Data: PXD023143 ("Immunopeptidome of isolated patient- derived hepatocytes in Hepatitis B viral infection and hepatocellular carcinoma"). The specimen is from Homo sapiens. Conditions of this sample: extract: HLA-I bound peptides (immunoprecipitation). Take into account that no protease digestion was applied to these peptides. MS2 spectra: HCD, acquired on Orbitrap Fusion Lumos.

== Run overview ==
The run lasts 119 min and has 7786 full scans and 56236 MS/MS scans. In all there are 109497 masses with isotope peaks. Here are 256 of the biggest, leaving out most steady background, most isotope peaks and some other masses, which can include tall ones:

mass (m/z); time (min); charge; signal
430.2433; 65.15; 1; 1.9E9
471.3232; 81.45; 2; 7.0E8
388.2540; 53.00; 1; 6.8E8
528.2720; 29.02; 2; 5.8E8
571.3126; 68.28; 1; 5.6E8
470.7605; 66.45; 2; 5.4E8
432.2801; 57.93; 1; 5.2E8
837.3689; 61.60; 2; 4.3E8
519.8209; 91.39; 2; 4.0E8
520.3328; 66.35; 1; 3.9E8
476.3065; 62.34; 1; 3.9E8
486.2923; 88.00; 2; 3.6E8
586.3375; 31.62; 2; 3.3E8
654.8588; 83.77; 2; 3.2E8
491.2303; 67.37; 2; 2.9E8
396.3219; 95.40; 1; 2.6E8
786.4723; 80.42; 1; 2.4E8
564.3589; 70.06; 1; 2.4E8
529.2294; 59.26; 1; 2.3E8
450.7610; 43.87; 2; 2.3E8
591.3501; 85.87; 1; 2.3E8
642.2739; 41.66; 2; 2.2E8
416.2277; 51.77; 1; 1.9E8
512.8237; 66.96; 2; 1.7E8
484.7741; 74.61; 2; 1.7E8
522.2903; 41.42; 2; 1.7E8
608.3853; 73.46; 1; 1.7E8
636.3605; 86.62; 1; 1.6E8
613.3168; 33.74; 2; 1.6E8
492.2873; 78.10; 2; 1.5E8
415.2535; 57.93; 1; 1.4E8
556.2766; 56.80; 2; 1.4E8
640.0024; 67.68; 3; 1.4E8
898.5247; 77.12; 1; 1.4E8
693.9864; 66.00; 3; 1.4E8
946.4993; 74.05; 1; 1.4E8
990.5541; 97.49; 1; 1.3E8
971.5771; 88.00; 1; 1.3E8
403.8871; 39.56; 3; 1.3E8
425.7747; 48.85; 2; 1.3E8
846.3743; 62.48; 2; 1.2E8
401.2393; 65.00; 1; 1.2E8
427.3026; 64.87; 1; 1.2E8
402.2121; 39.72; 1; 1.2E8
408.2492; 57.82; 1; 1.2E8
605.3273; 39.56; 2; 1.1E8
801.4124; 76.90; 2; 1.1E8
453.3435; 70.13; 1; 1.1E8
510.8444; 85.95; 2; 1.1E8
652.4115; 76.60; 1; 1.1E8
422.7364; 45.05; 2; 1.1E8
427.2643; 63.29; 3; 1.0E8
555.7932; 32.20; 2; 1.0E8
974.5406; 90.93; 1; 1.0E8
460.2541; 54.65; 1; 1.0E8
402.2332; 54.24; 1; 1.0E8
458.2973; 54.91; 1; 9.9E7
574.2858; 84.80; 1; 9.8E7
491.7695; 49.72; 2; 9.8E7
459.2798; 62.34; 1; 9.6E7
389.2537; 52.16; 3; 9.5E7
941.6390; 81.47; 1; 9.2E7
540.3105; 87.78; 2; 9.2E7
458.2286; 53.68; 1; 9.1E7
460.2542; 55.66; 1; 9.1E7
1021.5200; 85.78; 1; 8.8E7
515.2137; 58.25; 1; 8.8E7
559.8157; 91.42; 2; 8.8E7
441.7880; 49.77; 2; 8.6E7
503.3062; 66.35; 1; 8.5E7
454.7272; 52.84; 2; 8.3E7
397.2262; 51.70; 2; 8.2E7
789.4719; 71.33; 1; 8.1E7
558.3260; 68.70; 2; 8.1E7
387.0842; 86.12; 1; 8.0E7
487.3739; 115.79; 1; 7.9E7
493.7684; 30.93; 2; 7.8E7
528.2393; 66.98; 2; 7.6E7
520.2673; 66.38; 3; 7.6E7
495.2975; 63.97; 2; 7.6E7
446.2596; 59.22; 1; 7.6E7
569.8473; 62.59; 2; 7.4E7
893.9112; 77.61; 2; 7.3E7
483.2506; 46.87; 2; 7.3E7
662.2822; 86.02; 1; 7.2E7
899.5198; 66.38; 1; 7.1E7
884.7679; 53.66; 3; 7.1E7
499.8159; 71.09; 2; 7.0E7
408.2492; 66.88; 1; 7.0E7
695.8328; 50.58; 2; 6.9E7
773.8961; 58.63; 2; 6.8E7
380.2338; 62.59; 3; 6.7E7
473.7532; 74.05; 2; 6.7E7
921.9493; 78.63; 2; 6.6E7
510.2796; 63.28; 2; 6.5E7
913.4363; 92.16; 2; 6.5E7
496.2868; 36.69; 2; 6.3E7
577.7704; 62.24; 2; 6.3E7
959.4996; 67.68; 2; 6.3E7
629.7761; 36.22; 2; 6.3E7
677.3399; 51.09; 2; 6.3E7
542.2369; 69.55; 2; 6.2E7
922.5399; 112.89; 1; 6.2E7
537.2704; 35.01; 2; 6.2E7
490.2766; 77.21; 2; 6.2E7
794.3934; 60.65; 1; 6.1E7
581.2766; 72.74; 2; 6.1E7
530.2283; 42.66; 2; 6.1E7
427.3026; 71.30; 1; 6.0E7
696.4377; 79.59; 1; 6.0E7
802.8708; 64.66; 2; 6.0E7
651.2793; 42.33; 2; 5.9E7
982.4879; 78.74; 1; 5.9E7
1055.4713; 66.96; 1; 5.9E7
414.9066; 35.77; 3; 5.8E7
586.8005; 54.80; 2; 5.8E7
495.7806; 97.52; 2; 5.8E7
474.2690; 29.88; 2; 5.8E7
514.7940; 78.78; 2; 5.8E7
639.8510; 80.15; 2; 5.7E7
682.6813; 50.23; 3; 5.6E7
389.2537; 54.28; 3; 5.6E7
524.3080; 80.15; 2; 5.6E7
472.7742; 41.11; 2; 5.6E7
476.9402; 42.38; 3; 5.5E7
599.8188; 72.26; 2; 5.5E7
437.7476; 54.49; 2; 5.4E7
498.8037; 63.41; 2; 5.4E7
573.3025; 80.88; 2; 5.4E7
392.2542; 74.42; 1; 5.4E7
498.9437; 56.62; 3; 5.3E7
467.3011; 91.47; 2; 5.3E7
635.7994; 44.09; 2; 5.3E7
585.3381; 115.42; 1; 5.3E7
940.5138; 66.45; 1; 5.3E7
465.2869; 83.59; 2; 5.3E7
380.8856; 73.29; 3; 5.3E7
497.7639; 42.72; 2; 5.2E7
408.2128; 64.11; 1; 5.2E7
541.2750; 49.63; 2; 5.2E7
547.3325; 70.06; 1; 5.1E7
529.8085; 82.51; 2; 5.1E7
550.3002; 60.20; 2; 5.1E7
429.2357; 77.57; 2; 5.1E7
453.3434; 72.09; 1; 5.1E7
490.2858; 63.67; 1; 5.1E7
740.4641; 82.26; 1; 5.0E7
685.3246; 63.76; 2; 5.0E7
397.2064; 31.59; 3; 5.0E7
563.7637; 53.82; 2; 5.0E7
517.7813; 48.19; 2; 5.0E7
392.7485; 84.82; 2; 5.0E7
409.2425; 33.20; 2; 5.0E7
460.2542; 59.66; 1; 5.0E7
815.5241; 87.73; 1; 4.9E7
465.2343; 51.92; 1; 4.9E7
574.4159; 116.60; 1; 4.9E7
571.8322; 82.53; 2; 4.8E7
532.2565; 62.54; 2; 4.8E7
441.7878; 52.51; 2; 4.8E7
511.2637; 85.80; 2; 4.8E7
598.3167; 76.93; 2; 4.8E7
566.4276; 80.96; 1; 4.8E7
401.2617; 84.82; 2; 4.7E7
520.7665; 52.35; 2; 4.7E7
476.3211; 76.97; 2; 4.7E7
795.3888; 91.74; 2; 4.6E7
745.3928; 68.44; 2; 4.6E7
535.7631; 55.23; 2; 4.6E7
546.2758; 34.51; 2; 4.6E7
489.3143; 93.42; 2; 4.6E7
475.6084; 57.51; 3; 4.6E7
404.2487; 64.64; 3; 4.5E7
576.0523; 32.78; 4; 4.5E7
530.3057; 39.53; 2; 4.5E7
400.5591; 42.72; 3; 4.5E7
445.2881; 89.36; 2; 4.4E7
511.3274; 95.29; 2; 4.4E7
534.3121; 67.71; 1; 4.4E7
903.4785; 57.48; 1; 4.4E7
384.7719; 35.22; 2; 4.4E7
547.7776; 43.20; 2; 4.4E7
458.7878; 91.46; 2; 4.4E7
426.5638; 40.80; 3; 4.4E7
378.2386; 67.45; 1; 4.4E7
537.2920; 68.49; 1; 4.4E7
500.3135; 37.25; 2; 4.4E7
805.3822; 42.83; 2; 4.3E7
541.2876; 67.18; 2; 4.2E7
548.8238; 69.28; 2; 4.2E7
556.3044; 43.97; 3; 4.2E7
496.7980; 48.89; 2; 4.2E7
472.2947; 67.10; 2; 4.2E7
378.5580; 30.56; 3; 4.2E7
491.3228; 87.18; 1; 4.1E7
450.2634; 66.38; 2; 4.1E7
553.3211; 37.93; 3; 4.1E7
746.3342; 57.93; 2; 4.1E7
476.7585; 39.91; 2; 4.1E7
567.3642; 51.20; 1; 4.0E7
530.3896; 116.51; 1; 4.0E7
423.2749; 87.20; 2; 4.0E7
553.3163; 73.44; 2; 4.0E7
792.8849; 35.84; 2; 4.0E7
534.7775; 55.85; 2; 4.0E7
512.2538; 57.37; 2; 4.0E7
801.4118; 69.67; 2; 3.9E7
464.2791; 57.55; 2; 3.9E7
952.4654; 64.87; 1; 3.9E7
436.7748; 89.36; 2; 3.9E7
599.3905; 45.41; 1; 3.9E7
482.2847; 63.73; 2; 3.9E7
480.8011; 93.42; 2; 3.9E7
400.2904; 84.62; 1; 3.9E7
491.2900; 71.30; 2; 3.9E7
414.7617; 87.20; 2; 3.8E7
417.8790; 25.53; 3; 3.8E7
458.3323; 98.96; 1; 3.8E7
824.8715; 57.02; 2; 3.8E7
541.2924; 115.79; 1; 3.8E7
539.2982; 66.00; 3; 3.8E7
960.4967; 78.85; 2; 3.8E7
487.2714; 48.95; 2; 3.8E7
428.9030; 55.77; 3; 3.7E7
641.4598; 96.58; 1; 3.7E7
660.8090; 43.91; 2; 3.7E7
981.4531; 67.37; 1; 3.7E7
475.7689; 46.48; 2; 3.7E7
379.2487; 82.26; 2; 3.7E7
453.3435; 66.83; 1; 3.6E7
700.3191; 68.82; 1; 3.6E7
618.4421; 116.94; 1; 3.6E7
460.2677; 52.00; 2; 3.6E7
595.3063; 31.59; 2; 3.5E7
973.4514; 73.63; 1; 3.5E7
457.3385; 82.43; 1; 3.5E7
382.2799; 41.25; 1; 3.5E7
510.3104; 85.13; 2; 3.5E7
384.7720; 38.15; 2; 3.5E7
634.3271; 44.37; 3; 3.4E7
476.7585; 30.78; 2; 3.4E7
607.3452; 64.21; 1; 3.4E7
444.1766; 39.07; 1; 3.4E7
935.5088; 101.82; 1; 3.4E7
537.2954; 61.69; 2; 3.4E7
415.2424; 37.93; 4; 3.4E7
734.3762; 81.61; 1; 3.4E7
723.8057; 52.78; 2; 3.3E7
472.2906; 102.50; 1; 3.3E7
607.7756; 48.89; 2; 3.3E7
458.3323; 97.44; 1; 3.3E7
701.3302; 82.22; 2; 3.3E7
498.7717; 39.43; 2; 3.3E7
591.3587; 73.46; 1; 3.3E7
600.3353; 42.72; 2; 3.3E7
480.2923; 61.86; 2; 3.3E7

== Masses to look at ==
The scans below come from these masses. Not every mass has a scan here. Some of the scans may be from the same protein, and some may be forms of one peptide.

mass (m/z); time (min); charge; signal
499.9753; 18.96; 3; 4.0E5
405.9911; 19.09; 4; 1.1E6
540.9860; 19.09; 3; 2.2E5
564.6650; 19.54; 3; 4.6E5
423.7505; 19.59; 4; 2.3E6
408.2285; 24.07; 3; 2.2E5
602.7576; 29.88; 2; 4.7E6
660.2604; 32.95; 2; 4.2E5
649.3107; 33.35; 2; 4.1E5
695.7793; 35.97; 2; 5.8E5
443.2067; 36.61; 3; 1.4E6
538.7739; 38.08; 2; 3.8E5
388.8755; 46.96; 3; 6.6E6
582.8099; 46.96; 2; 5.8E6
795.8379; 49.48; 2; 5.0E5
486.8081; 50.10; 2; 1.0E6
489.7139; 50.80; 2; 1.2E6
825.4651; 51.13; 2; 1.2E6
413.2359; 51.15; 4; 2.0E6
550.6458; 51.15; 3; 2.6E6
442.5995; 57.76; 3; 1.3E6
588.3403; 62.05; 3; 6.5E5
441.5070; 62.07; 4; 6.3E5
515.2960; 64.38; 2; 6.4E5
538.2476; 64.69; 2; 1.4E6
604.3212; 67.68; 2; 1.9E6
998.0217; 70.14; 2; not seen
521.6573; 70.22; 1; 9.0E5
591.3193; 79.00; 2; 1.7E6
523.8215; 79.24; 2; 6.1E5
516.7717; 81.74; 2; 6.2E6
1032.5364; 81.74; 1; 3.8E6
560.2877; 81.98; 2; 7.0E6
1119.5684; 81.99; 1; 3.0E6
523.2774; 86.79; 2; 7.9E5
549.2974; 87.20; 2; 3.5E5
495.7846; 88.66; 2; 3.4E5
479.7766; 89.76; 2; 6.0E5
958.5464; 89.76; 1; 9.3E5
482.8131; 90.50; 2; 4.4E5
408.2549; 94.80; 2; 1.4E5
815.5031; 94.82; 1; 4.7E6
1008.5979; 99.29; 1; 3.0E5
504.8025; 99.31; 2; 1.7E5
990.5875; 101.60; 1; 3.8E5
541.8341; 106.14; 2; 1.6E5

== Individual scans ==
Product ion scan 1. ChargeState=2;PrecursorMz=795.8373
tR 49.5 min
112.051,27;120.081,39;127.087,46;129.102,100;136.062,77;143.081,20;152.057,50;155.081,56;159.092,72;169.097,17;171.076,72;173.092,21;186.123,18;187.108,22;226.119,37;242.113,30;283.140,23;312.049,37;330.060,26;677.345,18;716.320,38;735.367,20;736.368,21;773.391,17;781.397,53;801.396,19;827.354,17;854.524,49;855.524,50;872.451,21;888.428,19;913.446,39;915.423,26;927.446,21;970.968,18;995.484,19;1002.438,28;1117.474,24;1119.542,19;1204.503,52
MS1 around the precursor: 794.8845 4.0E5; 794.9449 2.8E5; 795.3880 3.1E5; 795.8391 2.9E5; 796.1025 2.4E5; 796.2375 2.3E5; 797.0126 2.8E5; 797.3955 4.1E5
Best candidate: AEWSDSAQGSESHSL
Chance of being right: 0.90
Source protein: HLA class I histocompatibility antigen, alpha chain E (HLA-E, P13747)
Marked peaks: 159.092 is imm(W); 173.092 is a2; 716.320 is y7; 827.354 is y8-NH3; 915.423 is y9; 1002.438 is y10; 1117.474 is y11; 1204.503 is y12

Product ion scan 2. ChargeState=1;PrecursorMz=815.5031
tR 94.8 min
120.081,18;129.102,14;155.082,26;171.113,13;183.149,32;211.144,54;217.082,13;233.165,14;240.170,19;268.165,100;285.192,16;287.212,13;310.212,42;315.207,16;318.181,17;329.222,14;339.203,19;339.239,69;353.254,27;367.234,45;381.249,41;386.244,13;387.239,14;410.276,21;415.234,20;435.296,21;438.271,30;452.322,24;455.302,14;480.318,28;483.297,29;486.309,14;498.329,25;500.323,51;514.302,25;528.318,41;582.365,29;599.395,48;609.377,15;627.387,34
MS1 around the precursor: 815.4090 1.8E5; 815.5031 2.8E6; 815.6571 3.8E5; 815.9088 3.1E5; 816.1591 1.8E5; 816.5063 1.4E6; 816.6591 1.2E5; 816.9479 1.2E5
Best candidate: FLGPLVAV
Chance of being right: 0.90
Source protein: C5a anaphylatoxin chemotactic receptor 2 (C5AR2, Q9P296)
Marked peaks: 120.081 is imm(F); 171.113 is y2-H2O; 233.165 is a2; 318.181 is b3; 387.239 is a4; 415.234 is b4; 498.329 is y5; 500.323 is a5; 528.318 is b5; 599.395 is a6; 609.377 is b6-H2O; 627.387 is b6

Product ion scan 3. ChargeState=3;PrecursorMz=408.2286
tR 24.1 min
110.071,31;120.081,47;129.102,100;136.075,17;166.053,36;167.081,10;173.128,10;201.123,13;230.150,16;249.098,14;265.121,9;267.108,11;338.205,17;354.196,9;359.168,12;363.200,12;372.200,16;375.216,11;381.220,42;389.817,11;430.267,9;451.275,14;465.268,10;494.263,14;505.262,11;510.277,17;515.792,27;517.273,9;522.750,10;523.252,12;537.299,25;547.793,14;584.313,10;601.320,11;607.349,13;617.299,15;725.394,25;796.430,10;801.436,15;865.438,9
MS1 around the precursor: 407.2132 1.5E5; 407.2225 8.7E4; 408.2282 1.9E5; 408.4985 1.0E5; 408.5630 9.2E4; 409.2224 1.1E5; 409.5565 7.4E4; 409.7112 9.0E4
Best candidate: KTKEELKTVM(ox)
Chance of being right: 0.99
Source protein: Radixin (RDX, P35241)
Marked peaks: 166.053 is y1; 201.123 is y2-CH4SO; 230.150 is b2; 265.121 is y2; 430.267 is y4-CH4SO; 494.263 is y4; 515.792 is y9-CH4SO²⁺; 547.793 is y9²⁺; 607.349 is y5; 801.436 is y7-CH4SO; 865.438 is y7

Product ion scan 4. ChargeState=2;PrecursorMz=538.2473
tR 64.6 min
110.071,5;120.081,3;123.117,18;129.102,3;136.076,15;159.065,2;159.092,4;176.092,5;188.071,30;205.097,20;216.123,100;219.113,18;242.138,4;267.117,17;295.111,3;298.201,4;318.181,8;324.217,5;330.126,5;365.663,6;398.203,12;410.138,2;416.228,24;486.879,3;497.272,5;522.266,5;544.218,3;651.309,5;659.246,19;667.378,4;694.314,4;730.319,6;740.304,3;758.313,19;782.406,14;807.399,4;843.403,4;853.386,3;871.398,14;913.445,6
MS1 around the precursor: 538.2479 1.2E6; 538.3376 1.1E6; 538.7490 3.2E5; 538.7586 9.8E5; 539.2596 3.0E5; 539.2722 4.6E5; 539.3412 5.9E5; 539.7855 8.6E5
Best candidate: HTTGM(ox)DVLW
Chance of being right: 0.99
Source protein: UDP-N-acetylglucosamine--peptide N-acetylglucosaminyltransferase 110 kDa subunit (OGT, O15294)
Marked peaks: 110.071 is imm(H); 159.092 is imm(W); 205.097 is y1; 318.181 is y2; 330.126 is b6²⁺; 544.218 is b5; 659.246 is b6; 694.314 is b7-CH4SO; 730.319 is a7; 740.304 is b7-H2O; 758.313 is b7; 807.399 is b8-CH4SO; 843.403 is a8; 853.386 is b8-H2O; 871.398 is b8

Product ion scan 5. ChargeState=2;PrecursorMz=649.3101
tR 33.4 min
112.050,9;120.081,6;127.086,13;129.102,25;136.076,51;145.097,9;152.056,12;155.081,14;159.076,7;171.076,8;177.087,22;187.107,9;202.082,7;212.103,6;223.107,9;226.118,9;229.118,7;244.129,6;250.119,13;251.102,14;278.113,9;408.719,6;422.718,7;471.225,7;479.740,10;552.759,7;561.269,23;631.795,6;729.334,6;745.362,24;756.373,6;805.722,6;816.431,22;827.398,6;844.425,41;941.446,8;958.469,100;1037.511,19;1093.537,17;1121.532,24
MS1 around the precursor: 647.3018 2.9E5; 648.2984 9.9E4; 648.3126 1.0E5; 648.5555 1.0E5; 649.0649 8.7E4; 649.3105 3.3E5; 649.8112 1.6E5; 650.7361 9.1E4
Best candidate: unassigned

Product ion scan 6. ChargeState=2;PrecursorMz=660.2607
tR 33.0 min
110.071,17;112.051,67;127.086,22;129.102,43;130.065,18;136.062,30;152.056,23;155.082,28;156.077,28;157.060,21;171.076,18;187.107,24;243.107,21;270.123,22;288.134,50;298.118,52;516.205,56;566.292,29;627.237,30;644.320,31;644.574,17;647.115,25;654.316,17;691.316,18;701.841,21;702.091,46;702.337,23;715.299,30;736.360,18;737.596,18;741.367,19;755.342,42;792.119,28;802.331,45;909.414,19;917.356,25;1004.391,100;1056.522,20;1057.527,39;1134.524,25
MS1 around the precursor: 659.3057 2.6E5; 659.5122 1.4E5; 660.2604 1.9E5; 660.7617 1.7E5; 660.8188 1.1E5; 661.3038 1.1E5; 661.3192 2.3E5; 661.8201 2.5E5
Best candidate: EWSDSAQGSESH
Chance of being right: 0.99
Source protein: HLA class I histocompatibility antigen, alpha chain E (HLA-E, P13747)
Marked peaks: 110.071 is imm(H); 156.077 is y1; 243.107 is y2; 288.134 is a2; 298.118 is b2-H2O; 516.205 is y5; 627.237 is y6-NH3; 715.299 is y7; 802.331 is y8; 917.356 is y9; 1004.391 is y10

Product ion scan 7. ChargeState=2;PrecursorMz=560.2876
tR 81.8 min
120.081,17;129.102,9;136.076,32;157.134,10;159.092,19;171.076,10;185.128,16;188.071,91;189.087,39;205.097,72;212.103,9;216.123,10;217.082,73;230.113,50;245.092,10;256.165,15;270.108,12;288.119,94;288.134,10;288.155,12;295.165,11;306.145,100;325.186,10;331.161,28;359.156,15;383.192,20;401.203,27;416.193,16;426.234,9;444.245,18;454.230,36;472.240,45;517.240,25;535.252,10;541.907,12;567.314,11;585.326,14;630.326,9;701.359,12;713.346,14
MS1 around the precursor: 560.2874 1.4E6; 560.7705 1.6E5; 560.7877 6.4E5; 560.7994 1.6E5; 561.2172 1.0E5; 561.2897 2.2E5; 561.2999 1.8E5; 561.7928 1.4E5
Best candidate: SEALALTQTW
Chance of being right: 0.99
Source protein: HLA class I histocompatibility antigen, alpha chain E (HLA-E, P13747)
Marked peaks: 157.134 is AL-CO internal; 159.092 is imm(W); 185.128 is AL internal; 189.087 is a2; 205.097 is y1; 212.103 is TQ-H2O internal; 217.082 is b2; 230.113 is TQ internal; 256.165 is ALA internal; 270.108 is b3-H2O; 288.119 is b3; 288.134 is y2-H2O; 306.145 is y2; 331.161 is TQT internal; 383.192 is b4-H2O; 401.203 is b4; 416.193 is y3-H2O; 444.245 is a5; 454.230 is b5-H2O; 472.240 is b5; 517.240 is y4-H2O; 535.252 is y4; 567.314 is b6-H2O; 585.326 is b6; 630.326 is y5-H2O; 701.359 is y6-H2O

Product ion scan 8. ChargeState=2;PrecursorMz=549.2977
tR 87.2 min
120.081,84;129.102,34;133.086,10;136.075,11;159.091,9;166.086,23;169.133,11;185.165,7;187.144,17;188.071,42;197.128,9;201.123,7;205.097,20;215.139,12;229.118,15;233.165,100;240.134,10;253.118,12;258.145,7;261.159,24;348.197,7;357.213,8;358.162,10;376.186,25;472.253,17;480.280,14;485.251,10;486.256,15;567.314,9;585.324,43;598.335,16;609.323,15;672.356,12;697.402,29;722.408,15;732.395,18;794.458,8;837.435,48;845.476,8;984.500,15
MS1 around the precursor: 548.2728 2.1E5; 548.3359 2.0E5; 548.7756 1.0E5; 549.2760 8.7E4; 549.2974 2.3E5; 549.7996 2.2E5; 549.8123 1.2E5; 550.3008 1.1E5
Best candidate: LFDLEKVSF
Chance of being right: 0.99
Source protein: Phosphatidylinositol 3,4,5-trisphosphate-dependent Rac exchanger 2 protein (PREX2, Q70Z35)
Marked peaks: 120.081 is imm(F); 166.086 is y1; 201.123 is DL-CO internal; 229.118 is DL internal; 233.165 is a2; 240.134 is EK-H2O internal; 253.118 is y2; 258.145 is EK internal; 261.159 is b2; 357.213 is EKV internal; 358.162 is DLE internal; 376.186 is b3; 480.280 is y4; 486.256 is DLEK internal; 609.323 is y5; 722.408 is y6; 837.435 is y7; 845.476 is b7; 984.500 is y8

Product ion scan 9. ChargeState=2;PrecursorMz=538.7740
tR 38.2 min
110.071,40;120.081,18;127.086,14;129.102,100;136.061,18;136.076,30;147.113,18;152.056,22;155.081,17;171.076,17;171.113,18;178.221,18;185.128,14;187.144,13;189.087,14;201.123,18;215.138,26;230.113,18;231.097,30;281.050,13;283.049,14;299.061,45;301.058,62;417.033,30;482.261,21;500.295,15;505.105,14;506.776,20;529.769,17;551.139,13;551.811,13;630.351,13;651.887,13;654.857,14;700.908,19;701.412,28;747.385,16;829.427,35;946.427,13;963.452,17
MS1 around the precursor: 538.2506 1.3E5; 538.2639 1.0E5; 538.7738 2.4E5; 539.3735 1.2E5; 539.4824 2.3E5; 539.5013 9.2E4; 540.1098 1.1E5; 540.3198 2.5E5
Best candidate: unassigned

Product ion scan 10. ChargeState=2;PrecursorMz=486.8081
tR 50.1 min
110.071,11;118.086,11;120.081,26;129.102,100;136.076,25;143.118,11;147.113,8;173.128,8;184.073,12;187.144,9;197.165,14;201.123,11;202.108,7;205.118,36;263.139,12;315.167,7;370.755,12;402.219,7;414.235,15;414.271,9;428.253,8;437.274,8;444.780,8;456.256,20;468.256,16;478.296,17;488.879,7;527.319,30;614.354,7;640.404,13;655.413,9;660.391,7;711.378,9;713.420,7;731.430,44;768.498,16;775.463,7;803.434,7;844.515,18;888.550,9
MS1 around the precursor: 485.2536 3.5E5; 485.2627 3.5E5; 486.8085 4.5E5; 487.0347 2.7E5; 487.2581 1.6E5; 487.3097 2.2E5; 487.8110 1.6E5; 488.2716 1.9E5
Best candidate: KIADKVLSV
Chance of being right: 0.99
Source protein: Unconventional myosin-VIIa (MYO7A, Q13402)
Marked peaks: 118.086 is y1; 205.118 is y2; 315.167 is ADK internal; 414.235 is ADKV internal; 428.253 is b4; 478.296 is parent-NH3²⁺; 655.413 is b6; 660.391 is y6; 713.420 is y7-H2O; 731.430 is y7; 768.498 is b7; 844.515 is y8

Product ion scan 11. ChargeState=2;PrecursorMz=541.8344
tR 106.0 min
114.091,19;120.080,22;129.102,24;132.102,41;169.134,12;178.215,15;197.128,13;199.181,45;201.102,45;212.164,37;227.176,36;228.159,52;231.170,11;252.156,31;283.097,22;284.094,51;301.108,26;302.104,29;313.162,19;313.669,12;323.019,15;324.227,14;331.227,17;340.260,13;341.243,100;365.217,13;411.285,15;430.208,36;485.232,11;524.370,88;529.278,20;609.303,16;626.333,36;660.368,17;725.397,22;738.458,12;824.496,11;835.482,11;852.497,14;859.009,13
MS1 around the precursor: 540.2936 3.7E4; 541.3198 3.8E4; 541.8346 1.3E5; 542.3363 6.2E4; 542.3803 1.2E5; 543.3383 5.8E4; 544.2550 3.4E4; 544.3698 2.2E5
Best candidate: ILPVPAFNVI
Chance of being right: 0.99
Source protein: Beta-enolase (ENO3, P13929) (or a close relative)
Marked peaks: 114.091 is y1-H2O; 120.080 is imm(F); 132.102 is y1; 199.181 is a2; 227.176 is b2; 231.170 is y2; 324.227 is b3; 365.217 is PVPA internal; 430.208 is PAFN internal; 529.278 is PAFNV internal; 626.333 is PVPAFN internal; 660.368 is y6; 738.458 is b7; 852.497 is b8

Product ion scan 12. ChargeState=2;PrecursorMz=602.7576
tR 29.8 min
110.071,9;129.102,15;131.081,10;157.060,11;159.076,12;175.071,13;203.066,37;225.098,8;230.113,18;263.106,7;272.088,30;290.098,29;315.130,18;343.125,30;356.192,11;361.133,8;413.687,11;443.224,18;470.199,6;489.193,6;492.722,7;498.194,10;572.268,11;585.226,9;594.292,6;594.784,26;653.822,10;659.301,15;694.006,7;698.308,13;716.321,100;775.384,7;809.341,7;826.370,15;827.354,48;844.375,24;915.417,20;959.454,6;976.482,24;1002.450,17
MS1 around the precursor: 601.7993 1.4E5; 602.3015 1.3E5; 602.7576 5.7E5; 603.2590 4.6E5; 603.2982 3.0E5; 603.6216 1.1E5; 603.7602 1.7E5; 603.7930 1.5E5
Relative to scan 1, the neutral mass is about 386.16 Da lighter. The peaks in common include that scan's y7, y9 and y10.
Best candidate: SDSAQGSESHSL
Chance of being right: 0.99
Source protein: HLA class I histocompatibility antigen, alpha chain E (HLA-E, P13747)
Marked peaks: 110.071 is imm(H); 131.081 is SA-CO internal; 159.076 is SA internal; 175.071 is a2; 203.066 is b2; 225.098 is SH internal; 272.088 is b3-H2O; 290.098 is b3; 343.125 is b4-H2O; 356.192 is y3; 361.133 is b4; 413.687 is y8-H2O²⁺; 443.224 is y4; 489.193 is b5; 492.722 is y10-H2O²⁺; 572.268 is y5; 659.301 is y6; 698.308 is y7-H2O; 716.321 is y7; 826.370 is y8-H2O; 827.354 is y8-NH3; 844.375 is y8; 915.417 is y9; 1002.450 is y10

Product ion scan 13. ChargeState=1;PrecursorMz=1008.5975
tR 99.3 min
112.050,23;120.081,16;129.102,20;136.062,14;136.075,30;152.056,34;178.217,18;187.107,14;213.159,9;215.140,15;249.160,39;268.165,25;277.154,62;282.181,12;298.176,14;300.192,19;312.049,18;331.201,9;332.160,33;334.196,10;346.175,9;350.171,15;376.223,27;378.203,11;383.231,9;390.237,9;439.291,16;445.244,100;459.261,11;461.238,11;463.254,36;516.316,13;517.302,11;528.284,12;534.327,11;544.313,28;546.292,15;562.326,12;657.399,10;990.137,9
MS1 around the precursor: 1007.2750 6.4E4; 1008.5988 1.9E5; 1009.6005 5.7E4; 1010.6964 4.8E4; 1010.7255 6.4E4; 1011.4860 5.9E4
Best candidate: YLVSVLTTL
Chance of being right: 0.99
Source protein: Solute carrier organic anion transporter family member 3A1 (SLCO3A1, Q9UIG8)
Marked peaks: 136.075 is imm(Y); 187.107 is VS internal; 213.159 is LV internal; 215.140 is y2-H2O; 249.160 is a2; 277.154 is b2; 282.181 is LVS-H2O internal; 300.192 is LVS internal; 334.196 is y3; 376.223 is b3; 445.244 is b4-H2O; 463.254 is b4; 534.327 is a5; 544.313 is b5-H2O; 562.326 is b5; 657.399 is b6-H2O

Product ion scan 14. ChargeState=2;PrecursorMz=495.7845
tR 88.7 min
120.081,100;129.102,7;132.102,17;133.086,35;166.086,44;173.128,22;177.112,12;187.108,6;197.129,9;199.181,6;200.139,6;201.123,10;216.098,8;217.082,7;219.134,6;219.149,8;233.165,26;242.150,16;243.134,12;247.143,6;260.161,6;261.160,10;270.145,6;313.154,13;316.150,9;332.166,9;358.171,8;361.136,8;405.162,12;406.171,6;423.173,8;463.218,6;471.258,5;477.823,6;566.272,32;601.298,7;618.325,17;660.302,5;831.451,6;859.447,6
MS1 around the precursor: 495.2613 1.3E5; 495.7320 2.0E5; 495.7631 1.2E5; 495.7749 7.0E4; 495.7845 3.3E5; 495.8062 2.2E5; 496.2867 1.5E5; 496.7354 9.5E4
Best candidate: FLSGVNIQI
Chance of being right: 0.90
Source protein: Beta-enolase (ENO3, P13929)
Marked peaks: 120.081 is imm(F); 132.102 is y1; 233.165 is a2; 242.150 is y2-H2O; 243.134 is y2-NH3; 260.161 is y2; 261.160 is b2; 358.171 is SGVN internal; 601.298 is b6-NH3; 618.325 is b6

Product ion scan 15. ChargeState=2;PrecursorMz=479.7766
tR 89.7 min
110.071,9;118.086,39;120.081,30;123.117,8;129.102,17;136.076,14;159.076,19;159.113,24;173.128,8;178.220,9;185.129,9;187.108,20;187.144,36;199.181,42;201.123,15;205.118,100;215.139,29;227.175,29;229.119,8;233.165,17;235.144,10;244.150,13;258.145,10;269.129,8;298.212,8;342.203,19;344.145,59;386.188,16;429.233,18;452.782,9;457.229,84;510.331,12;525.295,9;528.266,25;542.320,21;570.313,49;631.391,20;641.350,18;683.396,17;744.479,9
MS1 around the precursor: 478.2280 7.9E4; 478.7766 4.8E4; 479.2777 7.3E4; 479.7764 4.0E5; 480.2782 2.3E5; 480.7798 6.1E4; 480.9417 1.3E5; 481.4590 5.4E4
Best candidate: ILDDIIASV
Chance of being right: 0.99
Source protein: Probable JmjC domain-containing histone demethylation protein 2C (JMJD1C, Q15652)
Marked peaks: 118.086 is y1; 159.076 is AS internal; 185.129 is IA internal; 187.108 is y2-H2O; 199.181 is a2; 201.123 is LD-CO internal; 205.118 is y2; 227.175 is b2; 229.119 is LD internal; 258.145 is y3-H2O; 298.212 is IIA internal; 342.203 is b3; 344.145 is LDD internal; 429.233 is a4; 457.229 is b4; 542.320 is a5; 570.313 is b5; 683.396 is b6

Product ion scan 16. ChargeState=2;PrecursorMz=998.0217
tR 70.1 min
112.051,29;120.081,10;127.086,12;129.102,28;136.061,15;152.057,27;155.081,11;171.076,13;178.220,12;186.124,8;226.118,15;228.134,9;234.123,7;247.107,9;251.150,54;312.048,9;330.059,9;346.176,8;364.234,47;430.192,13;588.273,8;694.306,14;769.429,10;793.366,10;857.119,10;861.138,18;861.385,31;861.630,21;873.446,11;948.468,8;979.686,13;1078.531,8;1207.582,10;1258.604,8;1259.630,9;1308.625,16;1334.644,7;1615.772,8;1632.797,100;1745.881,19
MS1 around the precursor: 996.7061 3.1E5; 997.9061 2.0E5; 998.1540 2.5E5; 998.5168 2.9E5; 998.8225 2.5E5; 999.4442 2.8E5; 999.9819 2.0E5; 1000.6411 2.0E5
Best candidate: unknown

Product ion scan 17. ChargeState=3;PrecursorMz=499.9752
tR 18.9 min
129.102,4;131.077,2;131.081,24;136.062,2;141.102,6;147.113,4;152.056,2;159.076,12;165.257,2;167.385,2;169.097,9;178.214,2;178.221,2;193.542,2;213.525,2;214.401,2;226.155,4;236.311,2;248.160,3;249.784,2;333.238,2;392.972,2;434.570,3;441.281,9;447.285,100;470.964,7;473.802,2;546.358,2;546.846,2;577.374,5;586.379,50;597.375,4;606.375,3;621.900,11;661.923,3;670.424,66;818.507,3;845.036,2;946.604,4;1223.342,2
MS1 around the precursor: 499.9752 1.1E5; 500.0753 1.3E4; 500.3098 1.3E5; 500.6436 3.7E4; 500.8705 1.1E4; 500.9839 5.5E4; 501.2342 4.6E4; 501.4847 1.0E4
Best candidate: SAPAPKKGSKKAVTK
Chance of being right: 0.99
Source protein: Histone H2B type 1-C/E/F/G/I (H2BC4, P62807) (or a close relative)
Marked peaks: 129.102 is y1-H2O; 131.081 is a2; 141.102 is AP-CO internal; 147.113 is y1; 159.076 is b2; 169.097 is AP internal; 226.155 is PK internal; 248.160 is y2; 447.285 is y13³⁺; 470.964 is y14³⁺; 473.802 is y9²⁺; 546.358 is y5; 577.374 is y11-H2O²⁺; 586.379 is y11²⁺; 621.900 is y12²⁺; 670.424 is y13²⁺; 818.507 is y8; 946.604 is y9

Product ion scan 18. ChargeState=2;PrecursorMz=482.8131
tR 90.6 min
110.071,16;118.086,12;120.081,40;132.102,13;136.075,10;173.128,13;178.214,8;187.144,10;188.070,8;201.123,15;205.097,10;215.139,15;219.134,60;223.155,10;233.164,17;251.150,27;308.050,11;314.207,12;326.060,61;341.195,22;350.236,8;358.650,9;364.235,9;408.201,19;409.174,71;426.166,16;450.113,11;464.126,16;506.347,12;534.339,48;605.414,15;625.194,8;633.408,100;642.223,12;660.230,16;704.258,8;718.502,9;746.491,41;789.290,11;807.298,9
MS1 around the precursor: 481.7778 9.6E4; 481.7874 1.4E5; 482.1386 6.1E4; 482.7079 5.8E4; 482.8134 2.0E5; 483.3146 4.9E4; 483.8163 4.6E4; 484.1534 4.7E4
Best candidate: HLLGLVLTV
Chance of being right: 0.99
Source protein: C5a anaphylatoxin chemotactic receptor 2 (C5AR2, Q9P296)
Marked peaks: 110.071 is imm(H); 118.086 is y1; 187.144 is LT-CO internal; 201.123 is y2-H2O; 215.139 is LT internal; 219.134 is y2; 223.155 is a2; 251.150 is b2; 314.207 is y3-H2O; 364.235 is b3; 506.347 is a5; 534.339 is b5; 605.414 is a6; 633.408 is b6; 718.502 is a7; 746.491 is b7

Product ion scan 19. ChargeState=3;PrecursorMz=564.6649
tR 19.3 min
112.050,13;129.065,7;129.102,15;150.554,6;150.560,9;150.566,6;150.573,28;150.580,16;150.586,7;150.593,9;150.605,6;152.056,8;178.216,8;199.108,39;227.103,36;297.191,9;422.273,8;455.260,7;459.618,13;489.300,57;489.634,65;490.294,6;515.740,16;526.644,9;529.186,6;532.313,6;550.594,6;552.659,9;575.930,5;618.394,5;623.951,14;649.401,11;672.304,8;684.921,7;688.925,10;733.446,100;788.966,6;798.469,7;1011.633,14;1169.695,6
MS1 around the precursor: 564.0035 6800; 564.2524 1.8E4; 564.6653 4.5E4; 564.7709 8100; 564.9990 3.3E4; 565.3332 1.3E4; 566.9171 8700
Best candidate: PEPAKSAPAPKKGSKKA
Chance of being right: 0.99
Source protein: Histone H2B type 1-C/E/F/G/I (H2BC4, P62807) (or a close relative)
Marked peaks: 199.108 is a2; 227.103 is b2; 297.191 is PAK internal; 422.273 is y8²⁺; 455.260 is PAKSA internal; 489.300 is y15³⁺; 489.634 is y15³⁺ isotope; 490.294 is y5; 532.313 is y16³⁺; 618.394 is y6; 649.401 is y13²⁺; 684.921 is y14²⁺; 733.446 is y15²⁺; 788.966 is y16-H2O²⁺; 1011.633 is y10; 1169.695 is y12

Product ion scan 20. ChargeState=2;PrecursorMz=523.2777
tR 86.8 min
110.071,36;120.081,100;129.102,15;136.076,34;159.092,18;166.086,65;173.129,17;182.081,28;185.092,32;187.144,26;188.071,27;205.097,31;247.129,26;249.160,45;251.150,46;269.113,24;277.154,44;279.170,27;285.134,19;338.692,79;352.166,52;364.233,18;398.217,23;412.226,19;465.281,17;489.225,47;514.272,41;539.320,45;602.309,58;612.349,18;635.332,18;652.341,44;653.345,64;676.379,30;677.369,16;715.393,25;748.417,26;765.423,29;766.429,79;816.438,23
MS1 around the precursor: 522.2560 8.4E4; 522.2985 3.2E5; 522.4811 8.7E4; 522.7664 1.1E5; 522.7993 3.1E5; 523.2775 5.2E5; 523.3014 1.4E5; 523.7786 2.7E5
Best candidate: QTTLLHFW
Chance of being right: 0.99
Source protein: Islet cell autoantigen 1 (ICA1, Q05084)
Marked peaks: 110.071 is imm(H); 120.081 is imm(F); 159.092 is imm(W); 205.097 is y1; 251.150 is LH internal; 285.134 is HF internal; 338.692 is b6-H2O²⁺; 352.166 is y2; 364.233 is LLH internal; 398.217 is LHF internal; 412.226 is b7-H2O²⁺; 465.281 is TLLH internal; 489.225 is y3; 514.272 is parent-H2O²⁺; 539.320 is b5-H2O; 602.309 is y4; 676.379 is b6-H2O; 715.393 is y5; 816.438 is y6

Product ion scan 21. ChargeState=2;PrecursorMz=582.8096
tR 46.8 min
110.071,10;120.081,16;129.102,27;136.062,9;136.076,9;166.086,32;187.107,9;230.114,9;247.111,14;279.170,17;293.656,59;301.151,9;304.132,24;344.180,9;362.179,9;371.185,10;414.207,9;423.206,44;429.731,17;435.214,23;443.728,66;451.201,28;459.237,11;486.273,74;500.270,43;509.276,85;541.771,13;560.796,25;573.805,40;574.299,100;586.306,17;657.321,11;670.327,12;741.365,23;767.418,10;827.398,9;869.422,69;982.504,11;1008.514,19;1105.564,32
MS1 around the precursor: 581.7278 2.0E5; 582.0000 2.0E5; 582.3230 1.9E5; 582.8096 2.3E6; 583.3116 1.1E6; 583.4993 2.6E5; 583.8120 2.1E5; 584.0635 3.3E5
Best candidate: RSARDTAQIF
Chance of being right: 0.99
Source protein: HLA class I histocompatibility antigen, alpha chain E (HLA-E, P13747)
Marked peaks: 120.081 is imm(F); 166.086 is y1; 279.170 is y2; 293.656 is b5²⁺; 301.151 is TAQ internal; 344.180 is b6²⁺; 371.185 is b7-NH3²⁺; 435.214 is b8-NH3²⁺; 443.728 is b8²⁺; 500.270 is b9²⁺; 573.805 is parent-H2O²⁺; 574.299 is parent-NH3²⁺; 586.306 is b5; 670.327 is b6-NH3; 741.365 is b7-NH3; 869.422 is b8-NH3; 982.504 is b9-NH3; 1008.514 is y9

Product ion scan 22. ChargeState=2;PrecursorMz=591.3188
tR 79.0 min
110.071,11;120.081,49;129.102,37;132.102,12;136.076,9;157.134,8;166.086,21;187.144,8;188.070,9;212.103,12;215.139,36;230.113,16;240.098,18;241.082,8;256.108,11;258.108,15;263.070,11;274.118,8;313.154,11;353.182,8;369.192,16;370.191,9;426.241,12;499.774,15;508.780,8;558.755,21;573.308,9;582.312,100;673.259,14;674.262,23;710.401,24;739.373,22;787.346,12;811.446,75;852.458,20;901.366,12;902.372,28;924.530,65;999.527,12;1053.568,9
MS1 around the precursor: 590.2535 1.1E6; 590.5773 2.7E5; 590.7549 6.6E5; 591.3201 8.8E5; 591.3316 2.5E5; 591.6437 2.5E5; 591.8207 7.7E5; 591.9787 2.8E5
Best candidate: QEITQRLFF
Chance of being right: 0.99
Source protein: Radixin (RDX, P35241)
Marked peaks: 120.081 is imm(F); 166.086 is y1; 187.144 is IT-CO internal; 215.139 is IT internal; 230.113 is a2; 240.098 is b2-H2O; 241.082 is b2-NH3; 258.108 is b2; 313.154 is y2; 353.182 is b3-H2O; 370.191 is b6-NH3²⁺; 426.241 is y3; 499.774 is b8-H2O²⁺; 508.780 is b8²⁺; 582.312 is parent-H2O²⁺; 710.401 is y5; 739.373 is b6-NH3; 811.446 is y6; 852.458 is b7-NH3; 924.530 is y7; 999.527 is b8-NH3; 1053.568 is y8

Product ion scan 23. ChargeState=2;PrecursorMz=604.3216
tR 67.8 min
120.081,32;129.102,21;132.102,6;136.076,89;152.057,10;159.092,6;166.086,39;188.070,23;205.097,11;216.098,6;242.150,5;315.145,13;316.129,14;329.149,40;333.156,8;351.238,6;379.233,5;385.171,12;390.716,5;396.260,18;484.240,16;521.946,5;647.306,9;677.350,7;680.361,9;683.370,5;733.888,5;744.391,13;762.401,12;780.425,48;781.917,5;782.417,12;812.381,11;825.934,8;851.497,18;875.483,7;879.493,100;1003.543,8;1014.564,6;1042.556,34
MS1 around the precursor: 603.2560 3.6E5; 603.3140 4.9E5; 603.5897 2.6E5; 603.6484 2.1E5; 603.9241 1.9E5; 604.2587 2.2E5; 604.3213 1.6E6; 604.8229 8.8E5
Best candidate: KAPVPTGEVYF
Chance of being right: 0.90
Source protein: Calnexin (CANX, P27824)
Marked peaks: 120.081 is imm(F); 136.076 is imm(Y); 166.086 is y1; 329.149 is y2; 379.233 is b4-NH3; 385.171 is PTGE internal; 390.716 is b8²⁺; 396.260 is b4; 484.240 is PTGEV internal; 647.306 is PTGEVY internal; 780.425 is b8; 812.381 is y7; 851.497 is a9; 879.493 is b9; 1014.564 is a10; 1042.556 is b10

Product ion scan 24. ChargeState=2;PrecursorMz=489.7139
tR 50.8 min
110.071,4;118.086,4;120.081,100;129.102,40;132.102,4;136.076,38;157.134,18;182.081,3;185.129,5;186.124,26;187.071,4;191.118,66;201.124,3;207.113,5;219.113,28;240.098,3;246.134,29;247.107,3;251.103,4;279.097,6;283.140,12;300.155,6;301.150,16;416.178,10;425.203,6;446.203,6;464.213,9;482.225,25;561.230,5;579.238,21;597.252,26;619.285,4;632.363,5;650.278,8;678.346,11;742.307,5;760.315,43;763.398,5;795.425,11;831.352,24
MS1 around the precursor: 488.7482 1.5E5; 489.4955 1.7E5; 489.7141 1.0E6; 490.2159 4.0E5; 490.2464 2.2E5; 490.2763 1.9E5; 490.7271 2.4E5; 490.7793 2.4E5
Best candidate: FAYDGKDY
Chance of being right: 0.99
Source protein: HLA class I histocompatibility antigen, alpha chain E (HLA-E, P13747)
Marked peaks: 120.081 is imm(F); 136.076 is imm(Y); 182.081 is y1; 186.124 is GK internal; 191.118 is a2; 219.113 is b2; 279.097 is y2-H2O; 301.150 is DGK internal; 416.178 is y7²⁺; 425.203 is y3; 464.213 is y4-H2O; 482.225 is y4; 579.238 is y5-H2O; 597.252 is y5; 742.307 is y6-H2O; 760.315 is y6; 831.352 is y7

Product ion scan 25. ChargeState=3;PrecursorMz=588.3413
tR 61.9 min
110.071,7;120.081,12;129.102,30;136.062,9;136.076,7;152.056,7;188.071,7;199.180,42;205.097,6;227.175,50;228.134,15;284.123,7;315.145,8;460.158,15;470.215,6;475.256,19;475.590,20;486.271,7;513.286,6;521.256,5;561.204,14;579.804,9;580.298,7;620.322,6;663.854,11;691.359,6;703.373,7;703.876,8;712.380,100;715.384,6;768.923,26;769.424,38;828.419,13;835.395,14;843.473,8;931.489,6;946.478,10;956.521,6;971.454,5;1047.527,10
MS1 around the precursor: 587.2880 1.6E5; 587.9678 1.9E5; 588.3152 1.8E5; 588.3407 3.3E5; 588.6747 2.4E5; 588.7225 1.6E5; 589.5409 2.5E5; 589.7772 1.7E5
Best candidate: LLLPGELAKHAVSEGTK
Chance of being right: 0.99
Source protein: Histone H2B type 1-C/E/F/G/I (H2BC4, P62807) (or a close relative)
Marked peaks: 110.071 is imm(H); 129.102 is y1-H2O; 199.180 is a2; 227.175 is b2; 284.123 is PGE internal; 475.256 is y14³⁺; 475.590 is y14³⁺ isotope; 521.256 is y5; 620.322 is y6; 663.854 is y13²⁺; 691.359 is y7; 703.373 is y14-H2O²⁺; 703.876 is y14-H2O²⁺ isotope; 712.380 is y14²⁺; 768.923 is y15²⁺; 769.424 is y15²⁺ isotope; 828.419 is y8; 956.521 is y9

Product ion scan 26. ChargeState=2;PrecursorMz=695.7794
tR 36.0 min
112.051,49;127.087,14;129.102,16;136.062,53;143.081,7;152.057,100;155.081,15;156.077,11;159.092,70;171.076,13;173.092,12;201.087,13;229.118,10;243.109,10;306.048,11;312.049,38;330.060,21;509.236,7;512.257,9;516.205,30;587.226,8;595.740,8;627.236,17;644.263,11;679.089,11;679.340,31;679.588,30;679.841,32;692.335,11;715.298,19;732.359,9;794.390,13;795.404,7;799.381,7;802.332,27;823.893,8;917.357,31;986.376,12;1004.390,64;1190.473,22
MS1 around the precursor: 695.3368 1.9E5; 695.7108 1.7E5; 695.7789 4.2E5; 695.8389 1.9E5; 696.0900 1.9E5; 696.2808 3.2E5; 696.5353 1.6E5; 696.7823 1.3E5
Compared with scan 6, the neutral mass is about 71.04 Da heavier. The peaks in common include scan 6's y1, y2, y5, y7, y8, y9 and y10.
Best candidate: AEWSDSAQGSESH
Chance of being right: 0.99
Source protein: HLA class I histocompatibility antigen, alpha chain E (HLA-E, P13747)
Marked peaks: 156.077 is y1; 159.092 is imm(W); 173.092 is a2; 201.087 is b2; 243.109 is y2; 516.205 is y5; 587.226 is y11-NH3²⁺; 595.740 is y11²⁺; 627.236 is y6-NH3; 644.263 is y6; 715.298 is y7; 802.332 is y8; 917.357 is y9; 986.376 is y10-H2O; 1004.390 is y10; 1190.473 is y11

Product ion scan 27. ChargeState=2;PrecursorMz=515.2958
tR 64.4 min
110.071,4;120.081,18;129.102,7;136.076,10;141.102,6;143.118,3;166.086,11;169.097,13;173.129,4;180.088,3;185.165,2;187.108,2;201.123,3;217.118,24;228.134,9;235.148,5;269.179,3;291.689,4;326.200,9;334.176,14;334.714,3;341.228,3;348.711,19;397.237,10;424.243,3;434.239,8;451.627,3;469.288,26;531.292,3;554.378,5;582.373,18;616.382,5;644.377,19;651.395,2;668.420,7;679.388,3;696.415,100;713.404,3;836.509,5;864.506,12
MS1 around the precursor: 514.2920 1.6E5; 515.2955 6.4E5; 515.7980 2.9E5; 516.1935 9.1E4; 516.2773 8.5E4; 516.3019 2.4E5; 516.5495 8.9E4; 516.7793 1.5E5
Best candidate: RAIQINPAF
Chance of being right: 0.99
Source protein: UDP-N-acetylglucosamine--peptide N-acetylglucosaminyltransferase 110 kDa subunit (OGT, O15294)
Marked peaks: 120.081 is imm(F); 141.102 is PA-CO internal; 166.086 is y1; 169.097 is PA internal; 228.134 is IN internal; 235.148 is b4²⁺; 291.689 is b5²⁺; 334.176 is y3; 341.228 is b3; 348.711 is b6²⁺; 397.237 is b7²⁺; 424.243 is b8-NH3²⁺; 469.288 is b4; 554.378 is a5; 582.373 is b5; 668.420 is a6; 679.388 is b6-NH3; 696.415 is b6; 836.509 is a8; 864.506 is b8

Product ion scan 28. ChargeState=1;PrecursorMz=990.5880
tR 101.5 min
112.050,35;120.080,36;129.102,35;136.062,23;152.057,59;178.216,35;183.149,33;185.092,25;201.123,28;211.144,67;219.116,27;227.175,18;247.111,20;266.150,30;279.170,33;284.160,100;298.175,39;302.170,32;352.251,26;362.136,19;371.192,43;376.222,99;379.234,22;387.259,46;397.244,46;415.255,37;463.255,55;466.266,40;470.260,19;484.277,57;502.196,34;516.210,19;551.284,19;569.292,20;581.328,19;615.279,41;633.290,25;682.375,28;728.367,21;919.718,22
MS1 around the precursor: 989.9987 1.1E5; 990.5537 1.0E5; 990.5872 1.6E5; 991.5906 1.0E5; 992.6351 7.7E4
Best candidate: LSTIISPLF
Chance of being right: 0.95
Source protein: Serine/threonine-protein kinase 24 (STK24, Q9Y6E0)
Marked peaks: 120.080 is imm(F); 201.123 is b2; 279.170 is y2; 298.175 is ISP internal; 302.170 is b3; 376.222 is y3; 387.259 is a4; 397.244 is b4-H2O; 415.255 is b4; 463.255 is y4

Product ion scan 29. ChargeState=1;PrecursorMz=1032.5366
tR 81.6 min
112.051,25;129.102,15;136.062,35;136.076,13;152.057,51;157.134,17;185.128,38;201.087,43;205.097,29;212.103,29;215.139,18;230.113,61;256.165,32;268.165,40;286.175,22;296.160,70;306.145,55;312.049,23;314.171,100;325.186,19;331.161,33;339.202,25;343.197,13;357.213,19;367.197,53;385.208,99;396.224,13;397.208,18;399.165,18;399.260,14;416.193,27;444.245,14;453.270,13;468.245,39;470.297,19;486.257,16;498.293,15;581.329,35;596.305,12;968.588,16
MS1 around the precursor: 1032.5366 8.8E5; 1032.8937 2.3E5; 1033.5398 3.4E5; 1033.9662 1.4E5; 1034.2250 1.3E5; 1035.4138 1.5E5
Compared with scan 7, this peptide measures about 87.03 Da lighter. Shared peaks include that scan's y1 and y2. Shifted by that mass: scan 7's b3 to 201.087 (b2 here), b4 to 314.171 (b3 here), b5 to 385.208 (b4 here), b6 to 498.293 (b5 here).
Best candidate: EALALTQTW
Chance of being right: 0.99
Source protein: HLA class I histocompatibility antigen, alpha chain E (HLA-E, P13747)
Marked peaks: 201.087 is b2; 205.097 is y1; 256.165 is ALA internal; 286.175 is a3; 306.145 is y2; 314.171 is b3; 325.186 is LTQ-H2O internal; 331.161 is TQT internal; 343.197 is LTQ internal; 357.213 is a4; 367.197 is b4-H2O; 385.208 is b4; 399.260 is LALT internal; 416.193 is y3-H2O; 444.245 is LTQT internal; 470.297 is a5; 498.293 is b5; 581.329 is b6-H2O

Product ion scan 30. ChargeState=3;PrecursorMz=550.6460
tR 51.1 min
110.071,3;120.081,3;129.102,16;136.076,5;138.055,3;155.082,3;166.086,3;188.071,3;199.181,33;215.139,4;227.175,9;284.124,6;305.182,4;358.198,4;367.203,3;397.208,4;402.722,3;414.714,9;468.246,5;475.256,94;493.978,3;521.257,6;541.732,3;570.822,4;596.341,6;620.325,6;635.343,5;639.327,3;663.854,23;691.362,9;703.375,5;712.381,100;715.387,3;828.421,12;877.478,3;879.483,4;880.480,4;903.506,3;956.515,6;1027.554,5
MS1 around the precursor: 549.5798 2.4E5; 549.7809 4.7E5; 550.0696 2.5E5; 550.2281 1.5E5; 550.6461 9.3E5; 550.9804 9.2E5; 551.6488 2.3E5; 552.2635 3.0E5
Relative to scan 25, the neutral mass is about 113.09 Da lighter. Shared peaks include that scan's y5, y6, y7, y8, y9, y13²⁺, y14²⁺ and y14³⁺.
Best candidate: LLPGELAKHAVSEGTK
Chance of being right: 0.99
Source protein: Histone H2B type 1-C/E/F/G/I (H2BC4, P62807) (or a close relative)
Marked peaks: 110.071 is imm(H); 129.102 is y1-H2O; 155.082 is PG internal; 199.181 is a2; 227.175 is b2; 284.124 is PGE internal; 305.182 is y3; 397.208 is LPGE internal; 414.714 is y8²⁺; 468.246 is PGELA internal; 475.256 is y14³⁺; 521.257 is y5; 570.822 is y11²⁺; 596.341 is PGELAK internal; 620.325 is y6; 635.343 is y12²⁺; 663.854 is y13²⁺; 691.362 is y7; 703.375 is y14-H2O²⁺; 712.381 is y14²⁺; 828.421 is y8; 956.515 is y9; 1027.554 is y10

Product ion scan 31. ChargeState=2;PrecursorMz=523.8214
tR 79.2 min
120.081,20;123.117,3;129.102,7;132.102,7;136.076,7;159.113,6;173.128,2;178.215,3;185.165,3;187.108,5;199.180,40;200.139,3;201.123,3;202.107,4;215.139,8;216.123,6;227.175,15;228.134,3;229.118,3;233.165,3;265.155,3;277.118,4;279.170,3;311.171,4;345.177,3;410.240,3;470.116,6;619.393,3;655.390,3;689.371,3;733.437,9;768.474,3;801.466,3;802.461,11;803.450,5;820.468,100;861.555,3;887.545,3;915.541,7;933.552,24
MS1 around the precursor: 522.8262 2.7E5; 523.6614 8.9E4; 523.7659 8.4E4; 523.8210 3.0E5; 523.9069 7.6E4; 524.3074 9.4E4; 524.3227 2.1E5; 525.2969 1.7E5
Best candidate: ILSNARLFL
Chance of being right: 0.99
Source protein: Diacylglycerol O-acyltransferase 1 (DGAT1, O75907)
Marked peaks: 120.081 is imm(F); 132.102 is y1; 173.128 is LS-CO internal; 199.180 is a2; 201.123 is LS internal; 227.175 is b2; 279.170 is y2; 410.240 is b4-H2O; 619.393 is y5; 655.390 is b6; 733.437 is y6; 768.474 is b7; 802.461 is y7-H2O; 820.468 is y7; 887.545 is a8; 915.541 is b8; 933.552 is y8

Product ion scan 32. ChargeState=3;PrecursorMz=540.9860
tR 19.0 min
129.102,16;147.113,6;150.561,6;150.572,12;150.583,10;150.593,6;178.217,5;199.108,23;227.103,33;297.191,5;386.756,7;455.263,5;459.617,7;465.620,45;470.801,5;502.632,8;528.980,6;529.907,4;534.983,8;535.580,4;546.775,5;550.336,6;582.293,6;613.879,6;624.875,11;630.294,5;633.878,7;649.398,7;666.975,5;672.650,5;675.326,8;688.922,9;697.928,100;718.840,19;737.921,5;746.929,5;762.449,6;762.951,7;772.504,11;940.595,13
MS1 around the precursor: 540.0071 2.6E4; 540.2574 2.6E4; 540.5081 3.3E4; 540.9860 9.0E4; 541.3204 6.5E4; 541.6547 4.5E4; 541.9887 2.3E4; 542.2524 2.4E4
Compared with scan 19, the neutral mass is about 71.04 Da lighter. Shared peaks include scan 19's b2. Moved by the same mass, divided by the ion's charge: that scan's y8²⁺ to 386.756 (y7²⁺ here), y10 to 940.595 (y9 here), y13²⁺ to 613.879 (y12²⁺ here), y14²⁺ to 649.398 (y13²⁺ here), y15²⁺ to 697.928 (y14²⁺ here).
Best candidate: PEPAKSAPAPKKGSKK
Chance of being right: 0.90
Source protein: Histone H2B type 1-C/E/F/G/I (H2BC4, P62807) (or a close relative)
Marked peaks: 129.102 is y1-H2O; 147.113 is y1; 199.108 is a2; 227.103 is b2; 297.191 is PAK internal; 386.756 is y7²⁺; 455.263 is PAKSA internal; 465.620 is y14³⁺; 470.801 is y9²⁺; 534.983 is parent-H2O³⁺; 613.879 is y12²⁺; 649.398 is y13²⁺; 688.922 is y14-H2O²⁺; 697.928 is y14²⁺; 737.921 is b15²⁺; 762.449 is y15²⁺; 762.951 is y15²⁺ isotope; 772.504 is y7; 940.595 is y9

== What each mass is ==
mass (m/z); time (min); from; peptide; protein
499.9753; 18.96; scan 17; SAPAPKKGSKKAVTK; H2BC4 (or a close relative)
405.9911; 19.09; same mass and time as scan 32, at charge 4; PEPAKSAPAPKKGSKK; H2BC4 (or a close relative)
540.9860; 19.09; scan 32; PEPAKSAPAPKKGSKK; H2BC4 (or a close relative)
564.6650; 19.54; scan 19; PEPAKSAPAPKKGSKKA; H2BC4 (or a close relative)
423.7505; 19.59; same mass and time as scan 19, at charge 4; PEPAKSAPAPKKGSKKA; H2BC4 (or a close relative)
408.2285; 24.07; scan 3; KTKEELKTVM(ox); RDX
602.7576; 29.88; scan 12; SDSAQGSESHSL; HLA-E
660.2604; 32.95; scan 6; EWSDSAQGSESH; HLA-E
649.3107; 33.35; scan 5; unknown; -
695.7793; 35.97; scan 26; AEWSDSAQGSESH; HLA-E
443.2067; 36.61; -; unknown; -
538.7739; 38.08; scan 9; unknown; -
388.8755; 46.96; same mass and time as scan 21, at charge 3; RSARDTAQIF; HLA-E
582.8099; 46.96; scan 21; RSARDTAQIF; HLA-E
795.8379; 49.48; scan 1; AEWSDSAQGSESHSL; HLA-E
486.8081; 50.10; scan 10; KIADKVLSV; MYO7A
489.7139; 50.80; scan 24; FAYDGKDY; HLA-E
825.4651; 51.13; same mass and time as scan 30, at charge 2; LLPGELAKHAVSEGTK; H2BC4 (or a close relative)
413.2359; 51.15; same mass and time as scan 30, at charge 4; LLPGELAKHAVSEGTK; H2BC4 (or a close relative)
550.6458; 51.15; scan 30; LLPGELAKHAVSEGTK; H2BC4 (or a close relative)
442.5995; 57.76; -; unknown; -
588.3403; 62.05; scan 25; LLLPGELAKHAVSEGTK; H2BC4 (or a close relative)
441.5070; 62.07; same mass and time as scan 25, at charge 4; LLLPGELAKHAVSEGTK; H2BC4 (or a close relative)
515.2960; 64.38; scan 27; RAIQINPAF; OGT
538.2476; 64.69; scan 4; HTTGM(ox)DVLW; OGT
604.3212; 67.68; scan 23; KAPVPTGEVYF; CANX
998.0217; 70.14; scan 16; unknown; -
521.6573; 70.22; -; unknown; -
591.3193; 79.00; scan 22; QEITQRLFF; RDX
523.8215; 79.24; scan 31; ILSNARLFL; DGAT1
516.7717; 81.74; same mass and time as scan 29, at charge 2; EALALTQTW; HLA-E
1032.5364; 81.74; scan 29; EALALTQTW; HLA-E
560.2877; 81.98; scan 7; SEALALTQTW; HLA-E
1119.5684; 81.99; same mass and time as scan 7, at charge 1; SEALALTQTW; HLA-E
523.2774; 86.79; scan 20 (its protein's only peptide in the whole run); QTTLLHFW; ICA1 (rests on one peptide)
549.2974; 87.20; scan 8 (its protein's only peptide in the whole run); LFDLEKVSF; PREX2 (rests on one peptide)
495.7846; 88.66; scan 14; FLSGVNIQI; ENO3
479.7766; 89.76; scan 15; ILDDIIASV; JMJD1C
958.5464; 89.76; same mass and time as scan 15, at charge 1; ILDDIIASV; JMJD1C
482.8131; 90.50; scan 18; HLLGLVLTV; C5AR2
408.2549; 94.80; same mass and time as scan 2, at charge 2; FLGPLVAV; C5AR2
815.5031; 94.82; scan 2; FLGPLVAV; C5AR2
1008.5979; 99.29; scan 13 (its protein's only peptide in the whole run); YLVSVLTTL; SLCO3A1 (rests on one peptide)
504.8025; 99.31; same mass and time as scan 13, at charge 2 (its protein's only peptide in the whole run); YLVSVLTTL; SLCO3A1 (rests on one peptide)
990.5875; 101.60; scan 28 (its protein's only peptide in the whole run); LSTIISPLF; STK24 (rests on one peptide)
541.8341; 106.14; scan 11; ILPVPAFNVI; ENO3 (or a close relative)

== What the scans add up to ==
- Scans 1, 6, 7, 12, 21, 24, 26 and 29: 8 peptides of HLA class I histocompatibility antigen, alpha chain E (HLA-E, P13747). These scans cover residues 11-20, 86-95, 137-144 and 344-358 of its 358 residues.
- Scans 2 and 18: 2 peptides of C5a anaphylatoxin chemotactic receptor 2 (C5AR2, Q9P296). These scans cover residues 209-216 and 250-258 of its 337 residues.
- Scans 3 and 22: 2 peptides of Radixin (RDX, P35241). These scans cover residues 95-103 and 458-467 of its 583 residues.
- Scans 4 and 27: 2 peptides of UDP-N-acetylglucosamine--peptide N-acetylglucosaminyltransferase 110 kDa subunit (OGT, O15294). These scans cover residues 420-428 and 930-938 of its 1046 residues.
- Scans 11 and 14: 2 peptides of Beta-enolase (ENO3, P13929). These scans cover residues 144-153 and 307-315 of its 434 residues. 1 of the peptides could also come from a close relative.
- Scans 17, 19, 25, 30 and 32: 5 peptides of Histone H2B type 1-C/E/F/G/I (H2BC4, P62807). These scans cover residues 2-21 and 101-117 of its 126 residues. Each could also come from a close relative.